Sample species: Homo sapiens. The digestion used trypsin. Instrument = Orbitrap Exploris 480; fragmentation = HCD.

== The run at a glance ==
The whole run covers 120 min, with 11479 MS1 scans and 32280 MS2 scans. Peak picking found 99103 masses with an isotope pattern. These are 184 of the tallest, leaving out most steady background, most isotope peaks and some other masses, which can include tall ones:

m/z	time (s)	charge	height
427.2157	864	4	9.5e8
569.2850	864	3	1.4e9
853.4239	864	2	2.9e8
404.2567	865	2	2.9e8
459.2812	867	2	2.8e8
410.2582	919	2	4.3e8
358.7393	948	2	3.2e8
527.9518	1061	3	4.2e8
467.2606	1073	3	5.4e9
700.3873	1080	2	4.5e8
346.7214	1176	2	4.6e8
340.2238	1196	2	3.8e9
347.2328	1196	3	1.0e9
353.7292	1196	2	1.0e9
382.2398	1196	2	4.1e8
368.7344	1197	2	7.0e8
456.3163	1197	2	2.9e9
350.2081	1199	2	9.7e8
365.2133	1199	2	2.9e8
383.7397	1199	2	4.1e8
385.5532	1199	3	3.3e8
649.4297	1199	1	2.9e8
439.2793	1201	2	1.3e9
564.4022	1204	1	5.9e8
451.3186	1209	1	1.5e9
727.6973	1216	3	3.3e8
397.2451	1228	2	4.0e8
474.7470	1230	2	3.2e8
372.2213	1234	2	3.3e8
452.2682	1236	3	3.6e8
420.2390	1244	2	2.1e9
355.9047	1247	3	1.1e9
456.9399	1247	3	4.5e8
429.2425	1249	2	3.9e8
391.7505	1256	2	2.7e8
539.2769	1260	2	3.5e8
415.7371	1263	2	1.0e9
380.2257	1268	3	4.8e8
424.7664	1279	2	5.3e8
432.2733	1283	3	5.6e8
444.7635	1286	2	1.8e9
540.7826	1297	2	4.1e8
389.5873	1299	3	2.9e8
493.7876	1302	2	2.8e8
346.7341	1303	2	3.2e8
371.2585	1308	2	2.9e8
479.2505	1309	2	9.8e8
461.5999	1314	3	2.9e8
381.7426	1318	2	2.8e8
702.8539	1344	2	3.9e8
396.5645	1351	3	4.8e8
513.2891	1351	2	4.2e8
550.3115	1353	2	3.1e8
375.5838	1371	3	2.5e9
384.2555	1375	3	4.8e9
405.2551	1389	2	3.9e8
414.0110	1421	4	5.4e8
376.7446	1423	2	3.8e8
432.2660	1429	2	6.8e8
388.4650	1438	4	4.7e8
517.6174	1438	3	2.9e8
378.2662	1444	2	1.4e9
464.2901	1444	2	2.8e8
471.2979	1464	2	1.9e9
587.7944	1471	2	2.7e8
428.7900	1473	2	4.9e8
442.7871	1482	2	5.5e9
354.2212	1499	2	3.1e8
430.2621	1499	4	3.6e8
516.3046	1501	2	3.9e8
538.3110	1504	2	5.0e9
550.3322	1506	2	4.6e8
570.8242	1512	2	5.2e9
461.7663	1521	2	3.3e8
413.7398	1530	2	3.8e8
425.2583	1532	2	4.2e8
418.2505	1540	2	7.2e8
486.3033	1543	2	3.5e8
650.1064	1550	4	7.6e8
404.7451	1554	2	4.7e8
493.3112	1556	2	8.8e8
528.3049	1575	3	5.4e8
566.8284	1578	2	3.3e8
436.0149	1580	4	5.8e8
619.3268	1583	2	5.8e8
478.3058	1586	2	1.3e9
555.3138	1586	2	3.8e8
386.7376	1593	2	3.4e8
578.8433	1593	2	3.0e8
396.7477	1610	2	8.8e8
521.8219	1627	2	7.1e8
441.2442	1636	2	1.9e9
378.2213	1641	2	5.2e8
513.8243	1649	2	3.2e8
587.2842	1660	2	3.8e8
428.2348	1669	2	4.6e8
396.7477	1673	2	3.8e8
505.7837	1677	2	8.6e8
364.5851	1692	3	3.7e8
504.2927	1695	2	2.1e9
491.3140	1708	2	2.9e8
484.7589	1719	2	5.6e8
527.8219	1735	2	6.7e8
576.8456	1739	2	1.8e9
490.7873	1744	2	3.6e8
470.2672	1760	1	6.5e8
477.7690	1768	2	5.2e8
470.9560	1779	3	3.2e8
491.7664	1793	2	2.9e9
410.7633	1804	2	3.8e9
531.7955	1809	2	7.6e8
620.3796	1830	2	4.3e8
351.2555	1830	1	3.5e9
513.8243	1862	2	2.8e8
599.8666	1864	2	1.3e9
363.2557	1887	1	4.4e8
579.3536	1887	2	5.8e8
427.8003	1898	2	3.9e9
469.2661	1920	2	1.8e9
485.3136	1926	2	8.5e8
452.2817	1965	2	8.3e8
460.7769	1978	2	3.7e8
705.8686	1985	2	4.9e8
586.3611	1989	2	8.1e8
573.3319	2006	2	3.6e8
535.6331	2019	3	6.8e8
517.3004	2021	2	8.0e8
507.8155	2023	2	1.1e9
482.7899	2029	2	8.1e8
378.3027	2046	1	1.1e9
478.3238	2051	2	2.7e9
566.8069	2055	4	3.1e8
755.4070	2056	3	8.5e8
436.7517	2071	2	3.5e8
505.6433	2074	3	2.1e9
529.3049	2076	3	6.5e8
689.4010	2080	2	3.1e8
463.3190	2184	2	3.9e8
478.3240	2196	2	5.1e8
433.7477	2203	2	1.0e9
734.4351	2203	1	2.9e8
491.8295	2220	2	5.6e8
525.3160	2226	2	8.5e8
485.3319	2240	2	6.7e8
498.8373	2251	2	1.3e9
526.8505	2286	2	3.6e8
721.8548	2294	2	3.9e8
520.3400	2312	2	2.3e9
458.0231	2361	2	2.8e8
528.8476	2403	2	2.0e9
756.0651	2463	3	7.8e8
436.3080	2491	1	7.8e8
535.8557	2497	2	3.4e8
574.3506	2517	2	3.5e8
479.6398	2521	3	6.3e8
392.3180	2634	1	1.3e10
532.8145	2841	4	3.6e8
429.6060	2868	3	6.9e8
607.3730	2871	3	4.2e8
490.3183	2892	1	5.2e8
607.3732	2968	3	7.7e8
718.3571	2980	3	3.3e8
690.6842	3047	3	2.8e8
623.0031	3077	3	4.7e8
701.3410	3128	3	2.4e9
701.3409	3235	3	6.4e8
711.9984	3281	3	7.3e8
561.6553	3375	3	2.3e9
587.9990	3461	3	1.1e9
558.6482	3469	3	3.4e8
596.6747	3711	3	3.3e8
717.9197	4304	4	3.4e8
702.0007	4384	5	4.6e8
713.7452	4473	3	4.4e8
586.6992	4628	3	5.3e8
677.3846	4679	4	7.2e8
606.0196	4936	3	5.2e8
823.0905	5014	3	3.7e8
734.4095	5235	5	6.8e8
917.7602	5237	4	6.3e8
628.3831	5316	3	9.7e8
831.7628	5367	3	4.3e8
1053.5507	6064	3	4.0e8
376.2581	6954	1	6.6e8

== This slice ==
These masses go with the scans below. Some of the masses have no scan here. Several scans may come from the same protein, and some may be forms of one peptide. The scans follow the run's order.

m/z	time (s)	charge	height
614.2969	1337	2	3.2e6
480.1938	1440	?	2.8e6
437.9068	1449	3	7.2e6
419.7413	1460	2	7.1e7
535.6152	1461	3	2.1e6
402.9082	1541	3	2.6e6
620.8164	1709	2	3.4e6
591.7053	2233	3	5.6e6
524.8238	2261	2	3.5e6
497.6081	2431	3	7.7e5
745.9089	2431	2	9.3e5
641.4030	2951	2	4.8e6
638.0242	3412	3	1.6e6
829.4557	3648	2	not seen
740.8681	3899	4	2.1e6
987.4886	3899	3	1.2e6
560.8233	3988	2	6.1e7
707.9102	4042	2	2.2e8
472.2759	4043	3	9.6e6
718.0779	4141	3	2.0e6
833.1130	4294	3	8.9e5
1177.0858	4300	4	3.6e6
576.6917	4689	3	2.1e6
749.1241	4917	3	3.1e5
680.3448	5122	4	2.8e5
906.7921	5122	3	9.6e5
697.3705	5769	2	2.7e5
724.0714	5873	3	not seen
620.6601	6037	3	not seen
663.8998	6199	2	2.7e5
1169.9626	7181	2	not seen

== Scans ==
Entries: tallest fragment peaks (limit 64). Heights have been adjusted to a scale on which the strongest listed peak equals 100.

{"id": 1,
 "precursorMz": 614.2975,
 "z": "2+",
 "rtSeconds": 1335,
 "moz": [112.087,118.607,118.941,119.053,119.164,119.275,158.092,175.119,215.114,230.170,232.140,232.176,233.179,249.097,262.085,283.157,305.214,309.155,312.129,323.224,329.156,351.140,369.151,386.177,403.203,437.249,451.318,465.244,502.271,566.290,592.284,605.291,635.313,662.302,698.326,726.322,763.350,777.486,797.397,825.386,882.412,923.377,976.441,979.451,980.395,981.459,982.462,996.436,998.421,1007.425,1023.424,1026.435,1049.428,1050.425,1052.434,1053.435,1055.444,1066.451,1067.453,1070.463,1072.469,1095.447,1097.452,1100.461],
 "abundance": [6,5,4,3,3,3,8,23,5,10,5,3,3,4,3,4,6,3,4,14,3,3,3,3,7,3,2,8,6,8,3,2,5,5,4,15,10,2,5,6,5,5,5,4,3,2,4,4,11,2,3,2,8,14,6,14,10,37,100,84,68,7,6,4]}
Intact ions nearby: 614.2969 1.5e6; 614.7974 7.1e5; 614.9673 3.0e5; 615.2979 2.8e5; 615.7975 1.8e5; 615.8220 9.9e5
Possible identities:
1. [+304.2071]-C[+57.0215]TC[+57.0215]VGNGR	very strong, 99%
Identified fragments: 175.119 y1 | 232.140 y2 | 403.203 y4 | 502.271 y5 | 662.302 y6 | 763.350 y7 | 465.244 b1 | 566.290 b2 | 726.322 b3 | 825.386 b4 | 882.412 b5 | 158.092 y1-NH3 | 215.114 y2-NH3 | 329.156 y3-NH3 | 386.177 y4-NH3 | 437.249 a1 | 698.326 a3 | 797.397 a4 | 605.291 precursor-H2O++ | 112.087 imm. R-NH3 | 305.214 tag ion

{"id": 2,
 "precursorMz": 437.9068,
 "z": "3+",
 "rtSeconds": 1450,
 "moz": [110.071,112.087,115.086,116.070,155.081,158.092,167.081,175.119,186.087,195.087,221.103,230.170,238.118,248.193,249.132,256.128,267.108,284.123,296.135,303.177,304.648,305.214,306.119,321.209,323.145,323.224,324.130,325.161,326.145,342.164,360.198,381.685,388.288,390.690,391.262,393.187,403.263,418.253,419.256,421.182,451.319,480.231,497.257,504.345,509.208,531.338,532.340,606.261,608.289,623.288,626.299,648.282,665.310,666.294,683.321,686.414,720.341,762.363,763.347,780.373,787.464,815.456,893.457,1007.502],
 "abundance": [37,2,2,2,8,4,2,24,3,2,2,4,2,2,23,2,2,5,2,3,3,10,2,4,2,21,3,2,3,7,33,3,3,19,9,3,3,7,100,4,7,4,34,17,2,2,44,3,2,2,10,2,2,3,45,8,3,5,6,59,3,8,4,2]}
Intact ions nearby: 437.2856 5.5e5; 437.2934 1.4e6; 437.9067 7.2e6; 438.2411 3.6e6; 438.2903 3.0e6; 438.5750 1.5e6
Possible identities:
1. [+304.2071]-NLPGEHGQR	very strong, 99%
Identified fragments: 175.119 y1 | 303.177 y2 | 360.198 y3 | 497.257 y4 | 249.132 y4++ | 626.299 y5 | 683.321 y6 | 342.164 y6++ | 780.373 y7 | 390.690 y7++ | 893.457 y8 | 419.256 b1 | 532.340 b2 | 686.414 b4 | 815.456 b5 | 158.092 y1-NH3 | 480.231 y4-NH3 | 608.289 y5-H2O | 304.648 y5-H2O++ | 665.310 y6-H2O | 666.294 y6-NH3 | 762.363 y7-H2O | 763.347 y7-NH3 | 381.685 y7-H2O++ | 391.262 a1 | 504.345 a2 | 787.464 a5 | 155.081 int. PG | 186.087 int. GQ | 195.087 int. HG | 267.108 int. EH | 284.123 int. PGE | 306.119 int. GEH-H2O | 323.145 int. HGQ | 324.130 int. GEH | 421.182 int. PGEH | 606.261 int. PGEHGQ | 110.071 imm. H | 112.087 imm. R-NH3 | 305.214 tag ion

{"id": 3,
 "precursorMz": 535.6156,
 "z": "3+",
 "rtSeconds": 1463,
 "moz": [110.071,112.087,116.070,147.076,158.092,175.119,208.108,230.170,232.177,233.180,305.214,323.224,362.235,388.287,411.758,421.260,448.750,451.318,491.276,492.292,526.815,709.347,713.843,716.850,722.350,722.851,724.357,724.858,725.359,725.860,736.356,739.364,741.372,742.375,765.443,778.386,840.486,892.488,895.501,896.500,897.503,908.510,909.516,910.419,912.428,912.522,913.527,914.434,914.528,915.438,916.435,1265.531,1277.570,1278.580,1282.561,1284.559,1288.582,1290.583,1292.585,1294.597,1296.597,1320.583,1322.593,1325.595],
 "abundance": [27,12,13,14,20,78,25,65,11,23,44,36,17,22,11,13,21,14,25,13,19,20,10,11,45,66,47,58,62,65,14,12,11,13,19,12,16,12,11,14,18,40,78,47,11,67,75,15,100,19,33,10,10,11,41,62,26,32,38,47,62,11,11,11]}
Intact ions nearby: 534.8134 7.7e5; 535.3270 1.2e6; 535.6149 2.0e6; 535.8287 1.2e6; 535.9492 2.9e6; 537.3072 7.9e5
Possible identities:
1. [+304.2071]-GEW[+31.9898]K[+304.2071]C[+57.0215]ER	weak, 40%
2. something else	weak, 60%
Identified fragments: 175.119 y1 | 896.500 y4 | 448.750 y4++ | 362.235 b1 | 491.276 b2 | 709.347 b3 | 158.092 y1-NH3 | 112.087 imm. R-NH3 | 305.214 tag ion

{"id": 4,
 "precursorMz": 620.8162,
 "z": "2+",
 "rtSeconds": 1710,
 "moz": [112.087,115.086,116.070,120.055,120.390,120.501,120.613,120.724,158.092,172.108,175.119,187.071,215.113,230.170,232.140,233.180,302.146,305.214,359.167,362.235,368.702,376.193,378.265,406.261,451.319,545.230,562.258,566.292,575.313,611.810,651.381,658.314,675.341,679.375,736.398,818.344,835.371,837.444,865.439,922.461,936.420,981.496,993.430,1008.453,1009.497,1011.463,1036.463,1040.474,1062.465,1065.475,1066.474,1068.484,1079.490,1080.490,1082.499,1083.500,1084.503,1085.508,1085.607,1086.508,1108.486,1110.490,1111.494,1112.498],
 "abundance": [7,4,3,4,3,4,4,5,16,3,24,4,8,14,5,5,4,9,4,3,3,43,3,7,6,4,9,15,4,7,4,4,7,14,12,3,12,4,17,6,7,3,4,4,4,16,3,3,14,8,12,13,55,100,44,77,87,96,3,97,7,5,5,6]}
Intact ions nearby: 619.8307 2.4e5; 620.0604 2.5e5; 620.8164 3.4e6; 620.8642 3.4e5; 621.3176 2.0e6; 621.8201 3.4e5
Possible identities:
1. [+304.2071]-TC[+57.0215]LGEGSGR	very strong, 99%
Identified fragments: 175.119 y1 | 232.140 y2 | 376.193 y4 | 562.258 y6 | 675.341 y7 | 835.371 y8 | 406.261 b1 | 566.292 b2 | 679.375 b3 | 736.398 b4 | 865.439 b5 | 922.461 b6 | 1009.497 b7 | 158.092 y1-NH3 | 215.113 y2-NH3 | 302.146 y3-NH3 | 359.167 y4-NH3 | 545.230 y6-NH3 | 658.314 y7-NH3 | 818.344 y8-NH3 | 378.265 a1 | 651.381 a3 | 837.444 a5 | 981.496 a7 | 611.810 precursor-H2O++ | 112.087 imm. R-NH3 | 305.214 tag ion

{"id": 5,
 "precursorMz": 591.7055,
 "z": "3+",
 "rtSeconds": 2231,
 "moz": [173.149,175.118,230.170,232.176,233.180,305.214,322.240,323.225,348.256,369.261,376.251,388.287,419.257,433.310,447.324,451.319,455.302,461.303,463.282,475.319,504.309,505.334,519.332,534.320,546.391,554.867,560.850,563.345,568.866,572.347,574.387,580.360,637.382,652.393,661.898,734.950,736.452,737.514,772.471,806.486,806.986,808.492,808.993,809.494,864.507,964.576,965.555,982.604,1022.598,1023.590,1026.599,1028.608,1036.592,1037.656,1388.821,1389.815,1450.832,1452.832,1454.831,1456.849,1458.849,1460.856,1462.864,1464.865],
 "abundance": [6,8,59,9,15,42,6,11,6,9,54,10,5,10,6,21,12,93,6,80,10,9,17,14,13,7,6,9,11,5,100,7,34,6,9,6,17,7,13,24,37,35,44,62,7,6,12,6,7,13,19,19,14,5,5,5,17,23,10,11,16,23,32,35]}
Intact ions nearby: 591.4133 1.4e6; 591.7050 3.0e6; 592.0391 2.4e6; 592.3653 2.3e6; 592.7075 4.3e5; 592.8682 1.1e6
Possible identities:
1. [+304.2071]-K[+304.2071]ATQVGEK[+304.2071]	very strong, 99%
Identified fragments: 451.319 y1 | 580.360 y2 | 637.382 y3 | 736.452 y4 | 864.507 y5 | 965.555 y6 | 1036.592 y7 | 737.514 b1 | 369.261 b1++ | 455.302 b3++ | 1037.656 b4 | 519.332 b4++ | 568.866 b5++ | 661.898 b7++ | 433.310 y1-H2O | 305.214 tag ion

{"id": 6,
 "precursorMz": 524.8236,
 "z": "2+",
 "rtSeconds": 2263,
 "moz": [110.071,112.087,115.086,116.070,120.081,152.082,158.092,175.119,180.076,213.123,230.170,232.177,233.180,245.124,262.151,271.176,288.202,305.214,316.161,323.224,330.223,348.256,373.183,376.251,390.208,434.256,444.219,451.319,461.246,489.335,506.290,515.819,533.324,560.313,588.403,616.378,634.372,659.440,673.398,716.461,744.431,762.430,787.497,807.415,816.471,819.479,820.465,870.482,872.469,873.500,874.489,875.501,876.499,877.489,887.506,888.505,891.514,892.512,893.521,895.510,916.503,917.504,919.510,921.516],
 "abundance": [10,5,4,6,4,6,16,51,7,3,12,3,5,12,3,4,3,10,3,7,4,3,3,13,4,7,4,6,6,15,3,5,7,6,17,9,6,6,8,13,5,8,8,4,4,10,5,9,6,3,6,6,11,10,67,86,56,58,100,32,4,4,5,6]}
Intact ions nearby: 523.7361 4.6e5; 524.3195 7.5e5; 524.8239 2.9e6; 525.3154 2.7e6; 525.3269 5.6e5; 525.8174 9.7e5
Possible identities:
1. [+304.2071]-ALVAGASR	very strong, 99%
Identified fragments: 175.119 y1 | 262.151 y2 | 390.208 y4 | 461.246 y5 | 560.313 y6 | 673.398 y7 | 376.251 b1 | 489.335 b2 | 588.403 b3 | 659.440 b4 | 716.461 b5 | 787.497 b6 | 158.092 y1-NH3 | 245.124 y2-NH3 | 316.161 y3-NH3 | 373.183 y4-NH3 | 444.219 y5-NH3 | 348.256 a1 | 515.819 precursor-H2O++ | 112.087 imm. R-NH3 | 305.214 tag ion

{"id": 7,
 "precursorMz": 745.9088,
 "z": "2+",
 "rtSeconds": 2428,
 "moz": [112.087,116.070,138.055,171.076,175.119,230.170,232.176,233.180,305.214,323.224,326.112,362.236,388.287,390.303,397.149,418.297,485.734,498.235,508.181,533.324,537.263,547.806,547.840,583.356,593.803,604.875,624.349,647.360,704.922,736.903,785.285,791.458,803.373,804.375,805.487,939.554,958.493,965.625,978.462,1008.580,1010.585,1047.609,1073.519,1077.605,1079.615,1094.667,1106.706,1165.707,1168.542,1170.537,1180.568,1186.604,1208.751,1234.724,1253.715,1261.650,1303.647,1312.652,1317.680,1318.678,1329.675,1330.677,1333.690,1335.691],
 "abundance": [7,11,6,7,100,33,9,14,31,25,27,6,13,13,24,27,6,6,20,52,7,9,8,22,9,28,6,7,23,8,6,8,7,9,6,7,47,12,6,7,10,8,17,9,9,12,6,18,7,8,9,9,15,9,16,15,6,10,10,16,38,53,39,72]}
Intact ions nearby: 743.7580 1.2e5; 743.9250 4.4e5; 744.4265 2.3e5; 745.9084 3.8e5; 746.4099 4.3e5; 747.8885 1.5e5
Possible identities:
1. [+304.2071]-IDK[+304.2071]EAC[+47.9847]R	strong, 90%
Identified fragments: 175.119 y1 | 326.112 y2 | 397.149 y3 | 958.493 y5 | 1073.519 y6 | 537.263 y6++ | 418.297 b1 | 533.324 b2 | 965.625 b3 | 1094.667 b4 | 547.840 b4++ | 1165.707 b5 | 583.356 b5++ | 508.181 y4-H2O | 390.303 a1 | 736.903 precursor-H2O++ | 112.087 imm. R-NH3 | 305.214 tag ion

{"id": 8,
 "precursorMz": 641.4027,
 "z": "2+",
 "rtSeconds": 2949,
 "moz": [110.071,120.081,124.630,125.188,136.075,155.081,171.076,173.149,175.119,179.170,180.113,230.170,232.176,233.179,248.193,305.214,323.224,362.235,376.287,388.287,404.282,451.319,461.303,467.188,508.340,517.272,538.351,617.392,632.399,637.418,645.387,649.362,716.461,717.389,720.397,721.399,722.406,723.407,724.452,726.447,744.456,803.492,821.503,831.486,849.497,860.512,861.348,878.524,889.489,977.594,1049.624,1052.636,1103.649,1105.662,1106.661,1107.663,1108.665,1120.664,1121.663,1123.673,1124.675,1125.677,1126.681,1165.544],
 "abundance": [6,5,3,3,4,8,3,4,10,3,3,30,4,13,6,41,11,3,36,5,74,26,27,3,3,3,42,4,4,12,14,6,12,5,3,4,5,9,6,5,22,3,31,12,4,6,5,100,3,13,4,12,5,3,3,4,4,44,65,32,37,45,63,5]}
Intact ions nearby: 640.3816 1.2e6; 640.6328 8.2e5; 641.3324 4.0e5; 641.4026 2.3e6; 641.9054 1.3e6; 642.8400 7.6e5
Possible identities:
1. [+304.2071]-VGPSVSK[+304.2071]	very strong, 99%
Identified fragments: 451.319 y1 | 538.351 y2 | 637.418 y3 | 724.452 y4 | 821.503 y5 | 878.524 y6 | 404.282 b1 | 461.303 b2 | 645.387 b4 | 744.456 b5 | 831.486 b6 | 803.492 y5-H2O | 860.512 y6-H2O | 726.447 b5-H2O | 376.287 a1 | 617.392 a4 | 716.461 a5 | 632.399 precursor-H2O++ | 155.081 int. GP | 305.214 tag ion

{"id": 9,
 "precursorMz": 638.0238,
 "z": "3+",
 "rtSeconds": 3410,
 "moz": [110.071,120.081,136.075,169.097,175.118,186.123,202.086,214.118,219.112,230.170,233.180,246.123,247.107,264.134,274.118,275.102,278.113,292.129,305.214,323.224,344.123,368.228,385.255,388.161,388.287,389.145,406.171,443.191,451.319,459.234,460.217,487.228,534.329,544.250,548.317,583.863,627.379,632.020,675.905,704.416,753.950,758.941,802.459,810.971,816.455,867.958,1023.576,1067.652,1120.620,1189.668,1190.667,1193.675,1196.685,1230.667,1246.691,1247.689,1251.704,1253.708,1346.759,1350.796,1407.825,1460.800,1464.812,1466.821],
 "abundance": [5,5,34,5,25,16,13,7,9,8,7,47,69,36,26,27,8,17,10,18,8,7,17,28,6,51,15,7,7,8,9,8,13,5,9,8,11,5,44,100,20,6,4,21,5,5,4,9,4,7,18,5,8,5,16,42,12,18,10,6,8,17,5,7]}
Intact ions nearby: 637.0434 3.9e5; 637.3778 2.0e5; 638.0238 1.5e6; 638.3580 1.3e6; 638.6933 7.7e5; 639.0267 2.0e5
Possible identities:
1. QYNVGPSVSK[+304.2071]YPLR	very strong, 99%
Identified fragments: 175.118 y1 | 385.255 y3 | 548.317 y4 | 1067.652 y6 | 534.329 y6++ | 583.863 y7++ | 627.379 y8++ | 1350.796 y9 | 675.905 y9++ | 1407.825 y10 | 704.416 y10++ | 753.950 y11++ | 810.971 y12++ | 292.129 b2 | 406.171 b3 | 368.228 y3-NH3 | 802.459 y12-NH3++ | 274.118 b2-H2O | 275.102 b2-NH3 | 388.161 b3-H2O | 389.145 b3-NH3 | 487.228 b4-H2O | 544.250 b5-H2O | 264.134 a2 | 632.020 precursor-H2O+++ | 186.123 int. NV-CO | 214.118 int. NV | 278.113 int. YN | 136.075 imm. Y | 305.214 tag ion

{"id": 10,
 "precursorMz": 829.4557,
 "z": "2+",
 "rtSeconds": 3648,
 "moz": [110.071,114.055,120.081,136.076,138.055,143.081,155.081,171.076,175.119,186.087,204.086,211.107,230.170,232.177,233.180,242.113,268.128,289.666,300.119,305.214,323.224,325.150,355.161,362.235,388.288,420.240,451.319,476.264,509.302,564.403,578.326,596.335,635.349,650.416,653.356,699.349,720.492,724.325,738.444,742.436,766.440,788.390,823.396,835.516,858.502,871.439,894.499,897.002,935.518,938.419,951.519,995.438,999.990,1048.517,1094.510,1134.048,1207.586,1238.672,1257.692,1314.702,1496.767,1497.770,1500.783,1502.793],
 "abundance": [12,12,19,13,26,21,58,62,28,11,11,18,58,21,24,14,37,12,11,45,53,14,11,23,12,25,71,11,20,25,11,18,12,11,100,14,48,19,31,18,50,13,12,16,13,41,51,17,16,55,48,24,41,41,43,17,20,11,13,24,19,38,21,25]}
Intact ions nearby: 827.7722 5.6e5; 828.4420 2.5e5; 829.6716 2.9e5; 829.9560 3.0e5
Possible identities:
1. [+304.2071]-DC[+57.0215]GSVDGVIK[+304.2071]	very strong, 99%
Identified fragments: 451.319 y1 | 564.403 y2 | 720.492 y4 | 835.516 y5 | 1238.672 y9 | 420.240 b1 | 724.325 b4 | 823.396 b5 | 938.419 b6 | 995.438 b7 | 1094.510 b8 | 1207.586 b9 | 305.214 tag ion

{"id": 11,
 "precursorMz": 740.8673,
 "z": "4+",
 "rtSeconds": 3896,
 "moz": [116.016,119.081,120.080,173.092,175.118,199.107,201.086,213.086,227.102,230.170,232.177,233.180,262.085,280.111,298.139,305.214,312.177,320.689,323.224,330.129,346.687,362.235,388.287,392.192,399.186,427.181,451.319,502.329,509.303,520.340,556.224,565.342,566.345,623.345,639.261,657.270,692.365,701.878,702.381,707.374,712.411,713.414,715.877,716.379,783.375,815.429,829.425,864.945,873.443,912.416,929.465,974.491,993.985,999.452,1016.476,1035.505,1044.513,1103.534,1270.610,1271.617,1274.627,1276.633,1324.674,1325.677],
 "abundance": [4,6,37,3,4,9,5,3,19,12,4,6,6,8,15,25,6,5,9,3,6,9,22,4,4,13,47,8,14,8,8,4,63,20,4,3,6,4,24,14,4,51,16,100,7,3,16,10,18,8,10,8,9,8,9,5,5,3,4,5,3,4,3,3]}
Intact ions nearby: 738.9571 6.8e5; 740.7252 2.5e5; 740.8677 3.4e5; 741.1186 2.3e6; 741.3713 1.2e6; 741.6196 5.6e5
Possible identities:
1. [+304.2071]-GFNC[+57.0215]ESK[+304.2071]PEAEETC[+57.0215]FDK[+304.2071]	very strong, 99%
Identified fragments: 451.319 y1 | 566.345 y2 | 713.414 y3 | 873.443 y4 | 974.491 y5 | 1103.534 y6 | 362.235 b1 | 509.303 b2 | 623.345 b3 | 783.375 b4 | 912.416 b5 | 999.452 b6 | 716.379 b7++ | 829.425 b9++ | 864.945 b10++ | 929.465 b11++ | 993.985 b12++ | 1044.513 b13++ | 707.374 b7-H2O++ | 1035.505 b13-H2O++ | 173.092 int. EA-CO | 199.107 int. PE-CO | 201.086 int. EA | 227.102 int. PE | 262.085 int. TC[+57.0215] | 298.139 int. PEA | 330.129 int. EAE | 427.181 int. PEAE | 502.329 int. SK[+304.2071]-H2O | 520.340 int. SK[+304.2071] | 556.224 int. PEAEE | 657.270 int. PEAEET | 120.080 imm. F | 305.214 tag ion

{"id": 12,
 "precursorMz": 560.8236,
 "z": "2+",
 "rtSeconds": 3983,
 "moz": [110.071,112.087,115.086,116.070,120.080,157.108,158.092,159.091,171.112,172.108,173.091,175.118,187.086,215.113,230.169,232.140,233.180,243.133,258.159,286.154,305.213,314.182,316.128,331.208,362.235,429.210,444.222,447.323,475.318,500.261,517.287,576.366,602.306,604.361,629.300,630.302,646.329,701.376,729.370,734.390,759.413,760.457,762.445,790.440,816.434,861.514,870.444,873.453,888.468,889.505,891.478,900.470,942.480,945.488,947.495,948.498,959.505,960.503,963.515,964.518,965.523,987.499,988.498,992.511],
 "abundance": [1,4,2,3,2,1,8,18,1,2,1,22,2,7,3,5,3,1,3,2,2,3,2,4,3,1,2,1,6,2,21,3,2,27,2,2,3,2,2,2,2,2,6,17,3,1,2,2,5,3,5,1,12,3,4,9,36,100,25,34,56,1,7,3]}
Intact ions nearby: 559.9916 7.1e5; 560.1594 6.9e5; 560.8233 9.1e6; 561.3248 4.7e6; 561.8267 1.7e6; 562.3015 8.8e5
Possible identities:
1. [+304.2071]-GLEWVGR	very strong, 99%
Identified fragments: 175.118 y1 | 232.140 y2 | 331.208 y3 | 517.287 y4 | 646.329 y5 | 759.413 y6 | 362.235 b1 | 475.318 b2 | 604.361 b3 | 790.440 b4 | 889.505 b5 | 157.108 y1-H2O | 158.092 y1-NH3 | 215.113 y2-NH3 | 314.182 y3-NH3 | 500.261 y4-NH3 | 629.300 y5-NH3 | 447.323 a2 | 576.366 a3 | 762.445 a4 | 861.514 a5 | 429.210 int. LEW | 112.087 imm. R-NH3 | 159.091 imm. W | 305.213 tag ion

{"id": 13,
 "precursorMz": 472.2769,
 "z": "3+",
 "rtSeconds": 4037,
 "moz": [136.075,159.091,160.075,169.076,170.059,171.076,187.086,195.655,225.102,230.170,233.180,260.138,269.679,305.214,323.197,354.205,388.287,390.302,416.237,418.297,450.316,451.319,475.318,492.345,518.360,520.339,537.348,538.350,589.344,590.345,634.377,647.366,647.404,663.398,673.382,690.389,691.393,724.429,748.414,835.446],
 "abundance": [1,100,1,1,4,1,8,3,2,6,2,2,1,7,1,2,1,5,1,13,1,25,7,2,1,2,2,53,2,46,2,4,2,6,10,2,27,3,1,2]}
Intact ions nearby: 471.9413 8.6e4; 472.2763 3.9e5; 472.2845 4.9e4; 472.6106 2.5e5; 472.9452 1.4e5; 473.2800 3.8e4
Possible identities:
1. [+304.2071]-IGDTWSK[+304.2071]	very strong, 98%
Identified fragments: 451.319 y1 | 538.350 y2 | 269.679 y2++ | 724.429 y3 | 418.297 b1 | 475.318 b2 | 590.345 b3 | 691.393 b4 | 520.339 y2-H2O | 354.205 y3-NH3++ | 673.382 b4-H2O | 390.302 a1 | 663.398 a4 | 159.091 imm. W | 305.214 tag ion

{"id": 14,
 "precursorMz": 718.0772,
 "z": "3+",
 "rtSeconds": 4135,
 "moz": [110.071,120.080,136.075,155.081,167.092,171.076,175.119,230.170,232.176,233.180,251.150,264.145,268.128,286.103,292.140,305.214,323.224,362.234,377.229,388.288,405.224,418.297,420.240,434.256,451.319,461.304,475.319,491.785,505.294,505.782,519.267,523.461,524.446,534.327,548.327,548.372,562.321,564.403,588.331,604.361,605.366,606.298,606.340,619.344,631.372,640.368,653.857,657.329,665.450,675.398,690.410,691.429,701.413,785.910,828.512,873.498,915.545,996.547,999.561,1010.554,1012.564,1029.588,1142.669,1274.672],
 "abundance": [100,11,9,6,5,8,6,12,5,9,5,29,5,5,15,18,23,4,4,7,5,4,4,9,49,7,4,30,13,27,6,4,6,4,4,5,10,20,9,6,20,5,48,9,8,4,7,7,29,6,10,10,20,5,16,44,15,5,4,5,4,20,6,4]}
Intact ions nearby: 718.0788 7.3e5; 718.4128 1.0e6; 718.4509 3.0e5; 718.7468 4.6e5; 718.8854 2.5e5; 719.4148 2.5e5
Possible identities:
1. [+304.2071]-EATIPGHLNSYTIK[+304.2071]	very strong, 99%
Identified fragments: 451.319 y1 | 564.403 y2 | 665.450 y3 | 828.512 y4 | 915.545 y5 | 1029.588 y6 | 1142.669 y7 | 640.368 y8++ | 434.256 b1 | 505.294 b2 | 606.340 b3 | 873.498 b6 | 1010.554 b7 | 505.782 b7++ | 562.321 b8++ | 619.344 b9++ | 1012.564 y6-NH3 | 588.331 b3-H2O | 701.413 b4-H2O | 653.857 b10-H2O++ | 785.910 b12-H2O++ | 155.081 int. PG | 251.150 int. HL | 292.140 int. PGH | 405.224 int. IPGH | 519.267 int. PGHLN | 606.298 int. PGHLNS | 110.071 imm. H | 136.075 imm. Y | 305.214 tag ion

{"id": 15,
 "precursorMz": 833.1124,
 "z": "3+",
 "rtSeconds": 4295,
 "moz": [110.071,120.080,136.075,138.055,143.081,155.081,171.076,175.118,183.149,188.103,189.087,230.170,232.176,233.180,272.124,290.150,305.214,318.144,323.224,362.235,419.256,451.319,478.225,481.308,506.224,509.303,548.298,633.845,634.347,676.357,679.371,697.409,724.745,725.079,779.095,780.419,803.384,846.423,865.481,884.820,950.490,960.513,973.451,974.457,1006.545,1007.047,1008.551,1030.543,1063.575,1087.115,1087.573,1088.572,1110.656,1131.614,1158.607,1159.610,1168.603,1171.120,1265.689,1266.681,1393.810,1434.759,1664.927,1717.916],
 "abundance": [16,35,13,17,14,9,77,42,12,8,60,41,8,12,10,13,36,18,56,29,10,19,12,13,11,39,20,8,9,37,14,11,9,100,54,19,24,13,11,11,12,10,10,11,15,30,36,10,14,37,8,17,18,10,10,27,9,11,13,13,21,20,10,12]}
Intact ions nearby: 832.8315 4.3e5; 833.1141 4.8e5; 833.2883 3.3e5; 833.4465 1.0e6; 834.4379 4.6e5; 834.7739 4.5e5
Possible identities: no peptide assigned

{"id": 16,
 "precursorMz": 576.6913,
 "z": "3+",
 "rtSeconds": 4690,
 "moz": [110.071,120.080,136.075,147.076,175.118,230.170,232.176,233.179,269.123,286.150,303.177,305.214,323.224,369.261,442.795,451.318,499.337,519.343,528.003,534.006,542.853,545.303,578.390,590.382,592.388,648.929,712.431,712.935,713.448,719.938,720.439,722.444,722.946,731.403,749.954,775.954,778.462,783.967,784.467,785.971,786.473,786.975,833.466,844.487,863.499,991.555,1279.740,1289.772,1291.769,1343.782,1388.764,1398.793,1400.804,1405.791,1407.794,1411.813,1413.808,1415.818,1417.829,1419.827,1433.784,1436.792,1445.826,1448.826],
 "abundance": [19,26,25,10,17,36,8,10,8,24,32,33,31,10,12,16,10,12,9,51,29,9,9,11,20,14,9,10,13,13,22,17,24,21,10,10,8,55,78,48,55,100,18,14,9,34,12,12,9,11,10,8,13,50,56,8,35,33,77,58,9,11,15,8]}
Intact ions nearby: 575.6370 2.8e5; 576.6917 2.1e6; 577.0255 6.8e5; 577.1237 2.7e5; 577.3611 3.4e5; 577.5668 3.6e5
Possible identities:
1. [+304.2071]-K[+304.2071]FLSVLERQ	very strong, 99%
Identified fragments: 147.076 y1 | 303.177 y2 | 545.303 y4 | 731.403 y6 | 844.487 y7 | 991.555 y8 | 369.261 b1++ | 442.795 b2++ | 499.337 b3++ | 542.853 b4++ | 592.388 b5++ | 648.929 b6++ | 713.448 b7++ | 286.150 y2-NH3 | 120.080 imm. F | 305.214 tag ion

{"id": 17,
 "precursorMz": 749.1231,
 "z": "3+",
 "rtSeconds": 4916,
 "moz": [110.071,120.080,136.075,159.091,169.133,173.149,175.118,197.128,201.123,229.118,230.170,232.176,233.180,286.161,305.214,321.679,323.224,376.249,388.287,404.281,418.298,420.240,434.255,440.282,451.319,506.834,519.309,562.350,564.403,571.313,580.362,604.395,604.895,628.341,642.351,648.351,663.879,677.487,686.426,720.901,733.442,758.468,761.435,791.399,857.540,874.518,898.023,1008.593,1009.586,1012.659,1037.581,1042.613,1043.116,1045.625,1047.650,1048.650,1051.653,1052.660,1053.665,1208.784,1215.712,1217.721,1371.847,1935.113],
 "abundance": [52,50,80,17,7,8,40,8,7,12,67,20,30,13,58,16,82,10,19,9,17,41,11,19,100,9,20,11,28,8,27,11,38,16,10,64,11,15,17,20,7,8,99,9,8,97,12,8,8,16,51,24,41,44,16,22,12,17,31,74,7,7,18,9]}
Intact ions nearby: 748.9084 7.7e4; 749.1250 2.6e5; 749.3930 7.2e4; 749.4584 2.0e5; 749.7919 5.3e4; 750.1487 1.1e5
Possible identities:
1. [+304.2071]-DVELLYPVK[+304.2071]EK[+304.2071]	very strong, 99%
Identified fragments: 451.319 y1 | 580.362 y2 | 1012.659 y3 | 506.834 y3++ | 1208.784 y5 | 604.895 y5++ | 1371.847 y6 | 686.426 y6++ | 420.240 b1 | 519.309 b2 | 648.351 b3 | 761.435 b4 | 874.518 b5 | 1037.581 b6 | 898.023 b10++ | 562.350 y2-H2O | 733.442 a4 | 1009.586 a6 | 169.133 int. PV-CO | 197.128 int. PV | 201.123 int. VE-CO | 229.118 int. VE | 758.468 int. PVK[+304.2071]E | 136.075 imm. Y | 305.214 tag ion

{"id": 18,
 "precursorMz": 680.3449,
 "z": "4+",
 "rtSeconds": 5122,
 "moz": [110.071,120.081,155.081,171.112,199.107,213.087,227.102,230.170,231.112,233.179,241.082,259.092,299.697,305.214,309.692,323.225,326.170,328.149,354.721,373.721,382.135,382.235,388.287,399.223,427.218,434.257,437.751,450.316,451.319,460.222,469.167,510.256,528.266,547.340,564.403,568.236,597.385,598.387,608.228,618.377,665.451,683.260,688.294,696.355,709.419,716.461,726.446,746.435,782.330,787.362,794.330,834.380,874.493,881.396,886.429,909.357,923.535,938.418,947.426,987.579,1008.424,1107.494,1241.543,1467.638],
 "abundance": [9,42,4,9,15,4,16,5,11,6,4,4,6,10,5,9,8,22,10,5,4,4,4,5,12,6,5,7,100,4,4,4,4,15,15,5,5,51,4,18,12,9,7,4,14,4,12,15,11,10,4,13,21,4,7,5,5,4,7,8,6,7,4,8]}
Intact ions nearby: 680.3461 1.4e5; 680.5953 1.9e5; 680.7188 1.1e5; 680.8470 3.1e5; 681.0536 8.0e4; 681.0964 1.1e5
Possible identities:
1. TPEVTC[+57.0215]VVVDVSHEDPEVQFK[+304.2071]	very strong, 99%
Identified fragments: 451.319 y1 | 598.387 y2 | 299.697 y2++ | 726.446 y3 | 199.107 b2 | 328.149 b3 | 427.218 b4 | 528.266 b5 | 688.294 b6 | 787.362 b7 | 886.429 b8 | 834.380 b15++ | 947.426 b17++ | 709.419 y3-NH3 | 510.256 b5-H2O | 938.418 b17-H2O++ | 171.112 a2 | 399.223 a4 | 213.087 int. DP | 227.102 int. PE | 326.170 int. PEV | 382.135 int. HED | 460.222 int. VTC[+57.0215]V | 469.167 int. SHED | 110.071 imm. H | 120.081 imm. F | 305.214 tag ion

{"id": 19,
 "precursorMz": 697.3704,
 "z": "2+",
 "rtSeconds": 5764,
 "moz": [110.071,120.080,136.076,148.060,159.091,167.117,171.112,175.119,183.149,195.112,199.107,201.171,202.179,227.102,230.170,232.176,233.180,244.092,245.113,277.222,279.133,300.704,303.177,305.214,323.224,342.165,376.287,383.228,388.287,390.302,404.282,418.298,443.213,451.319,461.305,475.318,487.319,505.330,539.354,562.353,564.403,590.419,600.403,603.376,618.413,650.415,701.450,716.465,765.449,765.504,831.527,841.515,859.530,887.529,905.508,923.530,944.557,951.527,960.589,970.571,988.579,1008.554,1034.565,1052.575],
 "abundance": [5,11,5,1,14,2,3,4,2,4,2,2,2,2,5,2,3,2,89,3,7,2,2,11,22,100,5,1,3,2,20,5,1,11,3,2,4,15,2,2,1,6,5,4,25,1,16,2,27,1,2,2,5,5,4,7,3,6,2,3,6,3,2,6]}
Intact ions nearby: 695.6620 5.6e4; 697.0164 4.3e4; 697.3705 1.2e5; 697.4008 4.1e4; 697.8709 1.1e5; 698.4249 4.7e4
Possible identities:
1. [+304.2071]-VTIM[+15.9949]WTPPE	very strong, 99%
Identified fragments: 148.060 y1 | 245.113 y2 | 342.165 y3 | 443.213 y4 | 404.282 b1 | 505.330 b2 | 618.413 b3 | 765.449 b4 | 951.527 b5 | 1052.575 b6 | 227.102 y2-H2O | 487.319 b2-H2O | 600.403 b3-H2O | 701.450 b4-CH4SO | 887.529 b5-CH4SO | 988.579 b6-CH4SO | 1034.565 b6-H2O | 376.287 a1 | 590.419 a3 | 923.530 a5 | 167.117 int. PP-CO | 171.112 int. TP-CO | 195.112 int. PP | 199.107 int. TP | 159.091 imm. W | 305.214 tag ion

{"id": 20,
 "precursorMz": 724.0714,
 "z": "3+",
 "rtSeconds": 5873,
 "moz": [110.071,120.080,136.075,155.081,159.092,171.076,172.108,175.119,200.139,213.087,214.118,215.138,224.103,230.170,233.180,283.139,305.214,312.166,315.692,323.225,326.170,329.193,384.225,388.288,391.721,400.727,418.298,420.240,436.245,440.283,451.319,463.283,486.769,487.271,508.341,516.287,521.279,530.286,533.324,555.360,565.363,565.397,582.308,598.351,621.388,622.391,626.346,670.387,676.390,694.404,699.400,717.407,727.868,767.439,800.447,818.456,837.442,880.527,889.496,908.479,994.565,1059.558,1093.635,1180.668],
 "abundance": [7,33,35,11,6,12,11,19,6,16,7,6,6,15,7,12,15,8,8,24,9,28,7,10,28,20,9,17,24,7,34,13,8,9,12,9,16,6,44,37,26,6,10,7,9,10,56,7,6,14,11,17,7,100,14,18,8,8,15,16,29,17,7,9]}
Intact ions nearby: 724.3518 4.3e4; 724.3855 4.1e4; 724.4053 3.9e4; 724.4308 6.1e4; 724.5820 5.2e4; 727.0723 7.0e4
Possible identities:
1. [+304.2071]-DLPSTATSVNIPDLLPGR	very strong, 99%
Identified fragments: 175.119 y1 | 329.193 y3 | 555.360 y5 | 670.387 y6 | 767.439 y7 | 384.225 y7++ | 880.527 y8 | 994.565 y9 | 1093.635 y10 | 1180.668 y11 | 420.240 b1 | 533.324 b2 | 717.407 b4 | 818.456 b5 | 889.496 b6 | 312.166 y3-NH3 | 699.400 b4-H2O | 800.447 b5-H2O | 1059.558 b8-H2O | 326.170 int. IPD | 305.214 tag ion

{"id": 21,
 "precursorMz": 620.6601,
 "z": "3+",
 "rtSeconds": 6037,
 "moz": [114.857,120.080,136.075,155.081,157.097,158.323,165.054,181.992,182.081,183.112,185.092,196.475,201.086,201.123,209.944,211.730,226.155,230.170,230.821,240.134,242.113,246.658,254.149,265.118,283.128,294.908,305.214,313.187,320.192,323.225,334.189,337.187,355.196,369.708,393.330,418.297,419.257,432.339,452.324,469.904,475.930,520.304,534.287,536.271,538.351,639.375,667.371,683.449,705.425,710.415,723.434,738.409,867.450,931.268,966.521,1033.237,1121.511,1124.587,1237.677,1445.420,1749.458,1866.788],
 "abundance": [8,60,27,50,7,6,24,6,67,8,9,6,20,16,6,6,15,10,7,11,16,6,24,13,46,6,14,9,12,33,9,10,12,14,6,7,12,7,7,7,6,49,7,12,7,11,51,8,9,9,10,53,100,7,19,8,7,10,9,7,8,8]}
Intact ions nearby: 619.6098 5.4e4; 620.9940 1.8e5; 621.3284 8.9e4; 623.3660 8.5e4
Possible identities:
1. [+304.2071]-NTFAEVTGLSPGVTY	very strong, 99%
Identified fragments: 182.081 y1 | 283.128 y2 | 536.271 y5 | 419.257 b1 | 520.304 b2 | 667.371 b3 | 738.409 b4 | 867.450 b5 | 966.521 b6 | 1124.587 b8 | 1237.677 b9 | 265.118 y2-H2O | 639.375 a3 | 710.415 a4 | 155.081 int. PG | 157.097 int. GV | 183.112 int. VT-H2O | 185.092 int. SP | 201.086 int. AE | 201.123 int. VT | 242.113 int. SPG | 254.149 int. PGV | 355.196 int. GLSP | 120.080 imm. F | 136.075 imm. Y | 305.214 tag ion

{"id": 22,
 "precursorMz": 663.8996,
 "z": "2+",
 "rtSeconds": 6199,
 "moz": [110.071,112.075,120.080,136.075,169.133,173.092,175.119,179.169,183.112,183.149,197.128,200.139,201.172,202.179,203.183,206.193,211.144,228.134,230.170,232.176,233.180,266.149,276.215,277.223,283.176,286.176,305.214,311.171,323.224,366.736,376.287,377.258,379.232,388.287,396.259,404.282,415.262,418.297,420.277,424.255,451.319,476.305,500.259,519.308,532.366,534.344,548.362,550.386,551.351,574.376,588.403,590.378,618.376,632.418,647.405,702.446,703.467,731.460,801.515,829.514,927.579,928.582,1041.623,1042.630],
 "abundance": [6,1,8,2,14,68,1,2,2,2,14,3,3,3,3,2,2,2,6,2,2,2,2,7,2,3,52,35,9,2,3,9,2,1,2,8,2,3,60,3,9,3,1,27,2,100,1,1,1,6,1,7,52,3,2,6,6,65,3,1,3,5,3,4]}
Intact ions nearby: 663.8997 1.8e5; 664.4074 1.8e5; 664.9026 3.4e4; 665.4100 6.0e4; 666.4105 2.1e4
Possible identities:
1. [+304.2071]-VDVIPVNLPG	very strong, 99%
Identified fragments: 173.092 y2 | 286.176 y3 | 404.282 b1 | 519.308 b2 | 618.376 b3 | 731.460 b4 | 927.579 b6 | 1041.623 b7 | 376.287 a1 | 590.378 a3 | 703.467 a4 | 311.171 int. PVN | 424.255 int. IPVN | 305.214 tag ion

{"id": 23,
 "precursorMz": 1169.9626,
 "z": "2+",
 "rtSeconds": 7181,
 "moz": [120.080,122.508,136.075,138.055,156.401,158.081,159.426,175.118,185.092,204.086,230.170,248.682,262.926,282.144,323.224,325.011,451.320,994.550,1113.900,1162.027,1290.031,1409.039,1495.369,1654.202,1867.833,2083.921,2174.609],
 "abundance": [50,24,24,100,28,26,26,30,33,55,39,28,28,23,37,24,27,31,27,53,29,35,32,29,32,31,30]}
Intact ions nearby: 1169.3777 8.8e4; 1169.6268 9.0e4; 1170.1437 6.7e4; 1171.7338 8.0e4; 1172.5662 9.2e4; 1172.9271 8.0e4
Possible identities: no confident match

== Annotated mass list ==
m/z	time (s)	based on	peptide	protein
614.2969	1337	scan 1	[+304.2071]-C[+57.0215]TC[+57.0215]VGNGR	FN1
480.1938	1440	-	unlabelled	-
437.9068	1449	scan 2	[+304.2071]-NLPGEHGQR	FN1
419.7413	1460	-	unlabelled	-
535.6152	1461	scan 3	[+304.2071]-GEW[+31.9898]K[+304.2071]C[+57.0215]ER (only a guess)	FN1, if the peptide is right
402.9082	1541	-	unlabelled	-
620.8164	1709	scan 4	[+304.2071]-TC[+57.0215]LGEGSGR	FN1
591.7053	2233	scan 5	[+304.2071]-K[+304.2071]ATQVGEK[+304.2071]	VASP
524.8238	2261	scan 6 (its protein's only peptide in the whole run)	[+304.2071]-ALVAGASR	TAP2 (rests on one peptide)
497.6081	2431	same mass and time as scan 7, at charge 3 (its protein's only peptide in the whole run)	[+304.2071]-IDK[+304.2071]EAC[+47.9847]R	COTL1 (rests on one peptide)
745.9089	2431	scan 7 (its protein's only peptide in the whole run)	[+304.2071]-IDK[+304.2071]EAC[+47.9847]R	COTL1 (rests on one peptide)
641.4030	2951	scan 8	[+304.2071]-VGPSVSK[+304.2071]	FN1
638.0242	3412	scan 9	QYNVGPSVSK[+304.2071]YPLR	FN1
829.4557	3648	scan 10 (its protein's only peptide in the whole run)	[+304.2071]-DC[+57.0215]GSVDGVIK[+304.2071]	NPC2 (rests on one peptide)
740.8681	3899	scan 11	[+304.2071]-GFNC[+57.0215]ESK[+304.2071]PEAEETC[+57.0215]FDK[+304.2071]	FN1
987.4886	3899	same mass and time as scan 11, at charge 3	[+304.2071]-GFNC[+57.0215]ESK[+304.2071]PEAEETC[+57.0215]FDK[+304.2071]	FN1
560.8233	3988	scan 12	[+304.2071]-GLEWVGR	IGHV3-72 (or a close relative)
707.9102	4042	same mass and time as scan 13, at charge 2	[+304.2071]-IGDTWSK[+304.2071]	FN1
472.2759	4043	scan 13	[+304.2071]-IGDTWSK[+304.2071]	FN1
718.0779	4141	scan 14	[+304.2071]-EATIPGHLNSYTIK[+304.2071]	FN1
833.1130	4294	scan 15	unlabelled	-
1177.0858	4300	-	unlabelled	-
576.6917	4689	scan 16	[+304.2071]-K[+304.2071]FLSVLERQ	EPHX1
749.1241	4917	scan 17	[+304.2071]-DVELLYPVK[+304.2071]EK[+304.2071]	EPHX1
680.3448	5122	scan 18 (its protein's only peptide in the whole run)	TPEVTC[+57.0215]VVVDVSHEDPEVQFK[+304.2071]	IGHG3 (rests on one peptide)
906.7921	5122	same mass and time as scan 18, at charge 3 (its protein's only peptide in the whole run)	TPEVTC[+57.0215]VVVDVSHEDPEVQFK[+304.2071]	IGHG3 (rests on one peptide)
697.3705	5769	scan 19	[+304.2071]-VTIM[+15.9949]WTPPE	FN1
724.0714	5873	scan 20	[+304.2071]-DLPSTATSVNIPDLLPGR	FN1
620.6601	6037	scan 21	[+304.2071]-NTFAEVTGLSPGVTY	FN1
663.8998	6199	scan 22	[+304.2071]-VDVIPVNLPG	FN1
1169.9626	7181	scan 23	unlabelled	-

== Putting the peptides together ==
- Scans 1, 2, 4, 8, 9, 11, 13, 14, 19, 20, 21 and 22: 12 peptides of Fibronectin (FN1, P02751). These scans cover residues 84-100, 214-222, 242-248, 496-503, 656-669, 767-784, 923-931, 939-953, 959-973 and 1041-1054 of its 2477 residues. Scan 3 may belong here too.
- Scans 16 and 17: 2 peptides of Epoxide hydrolase 1 (EPHX1, P07099). These scans cover residues 278-288 and 447-455 of its 455 residues.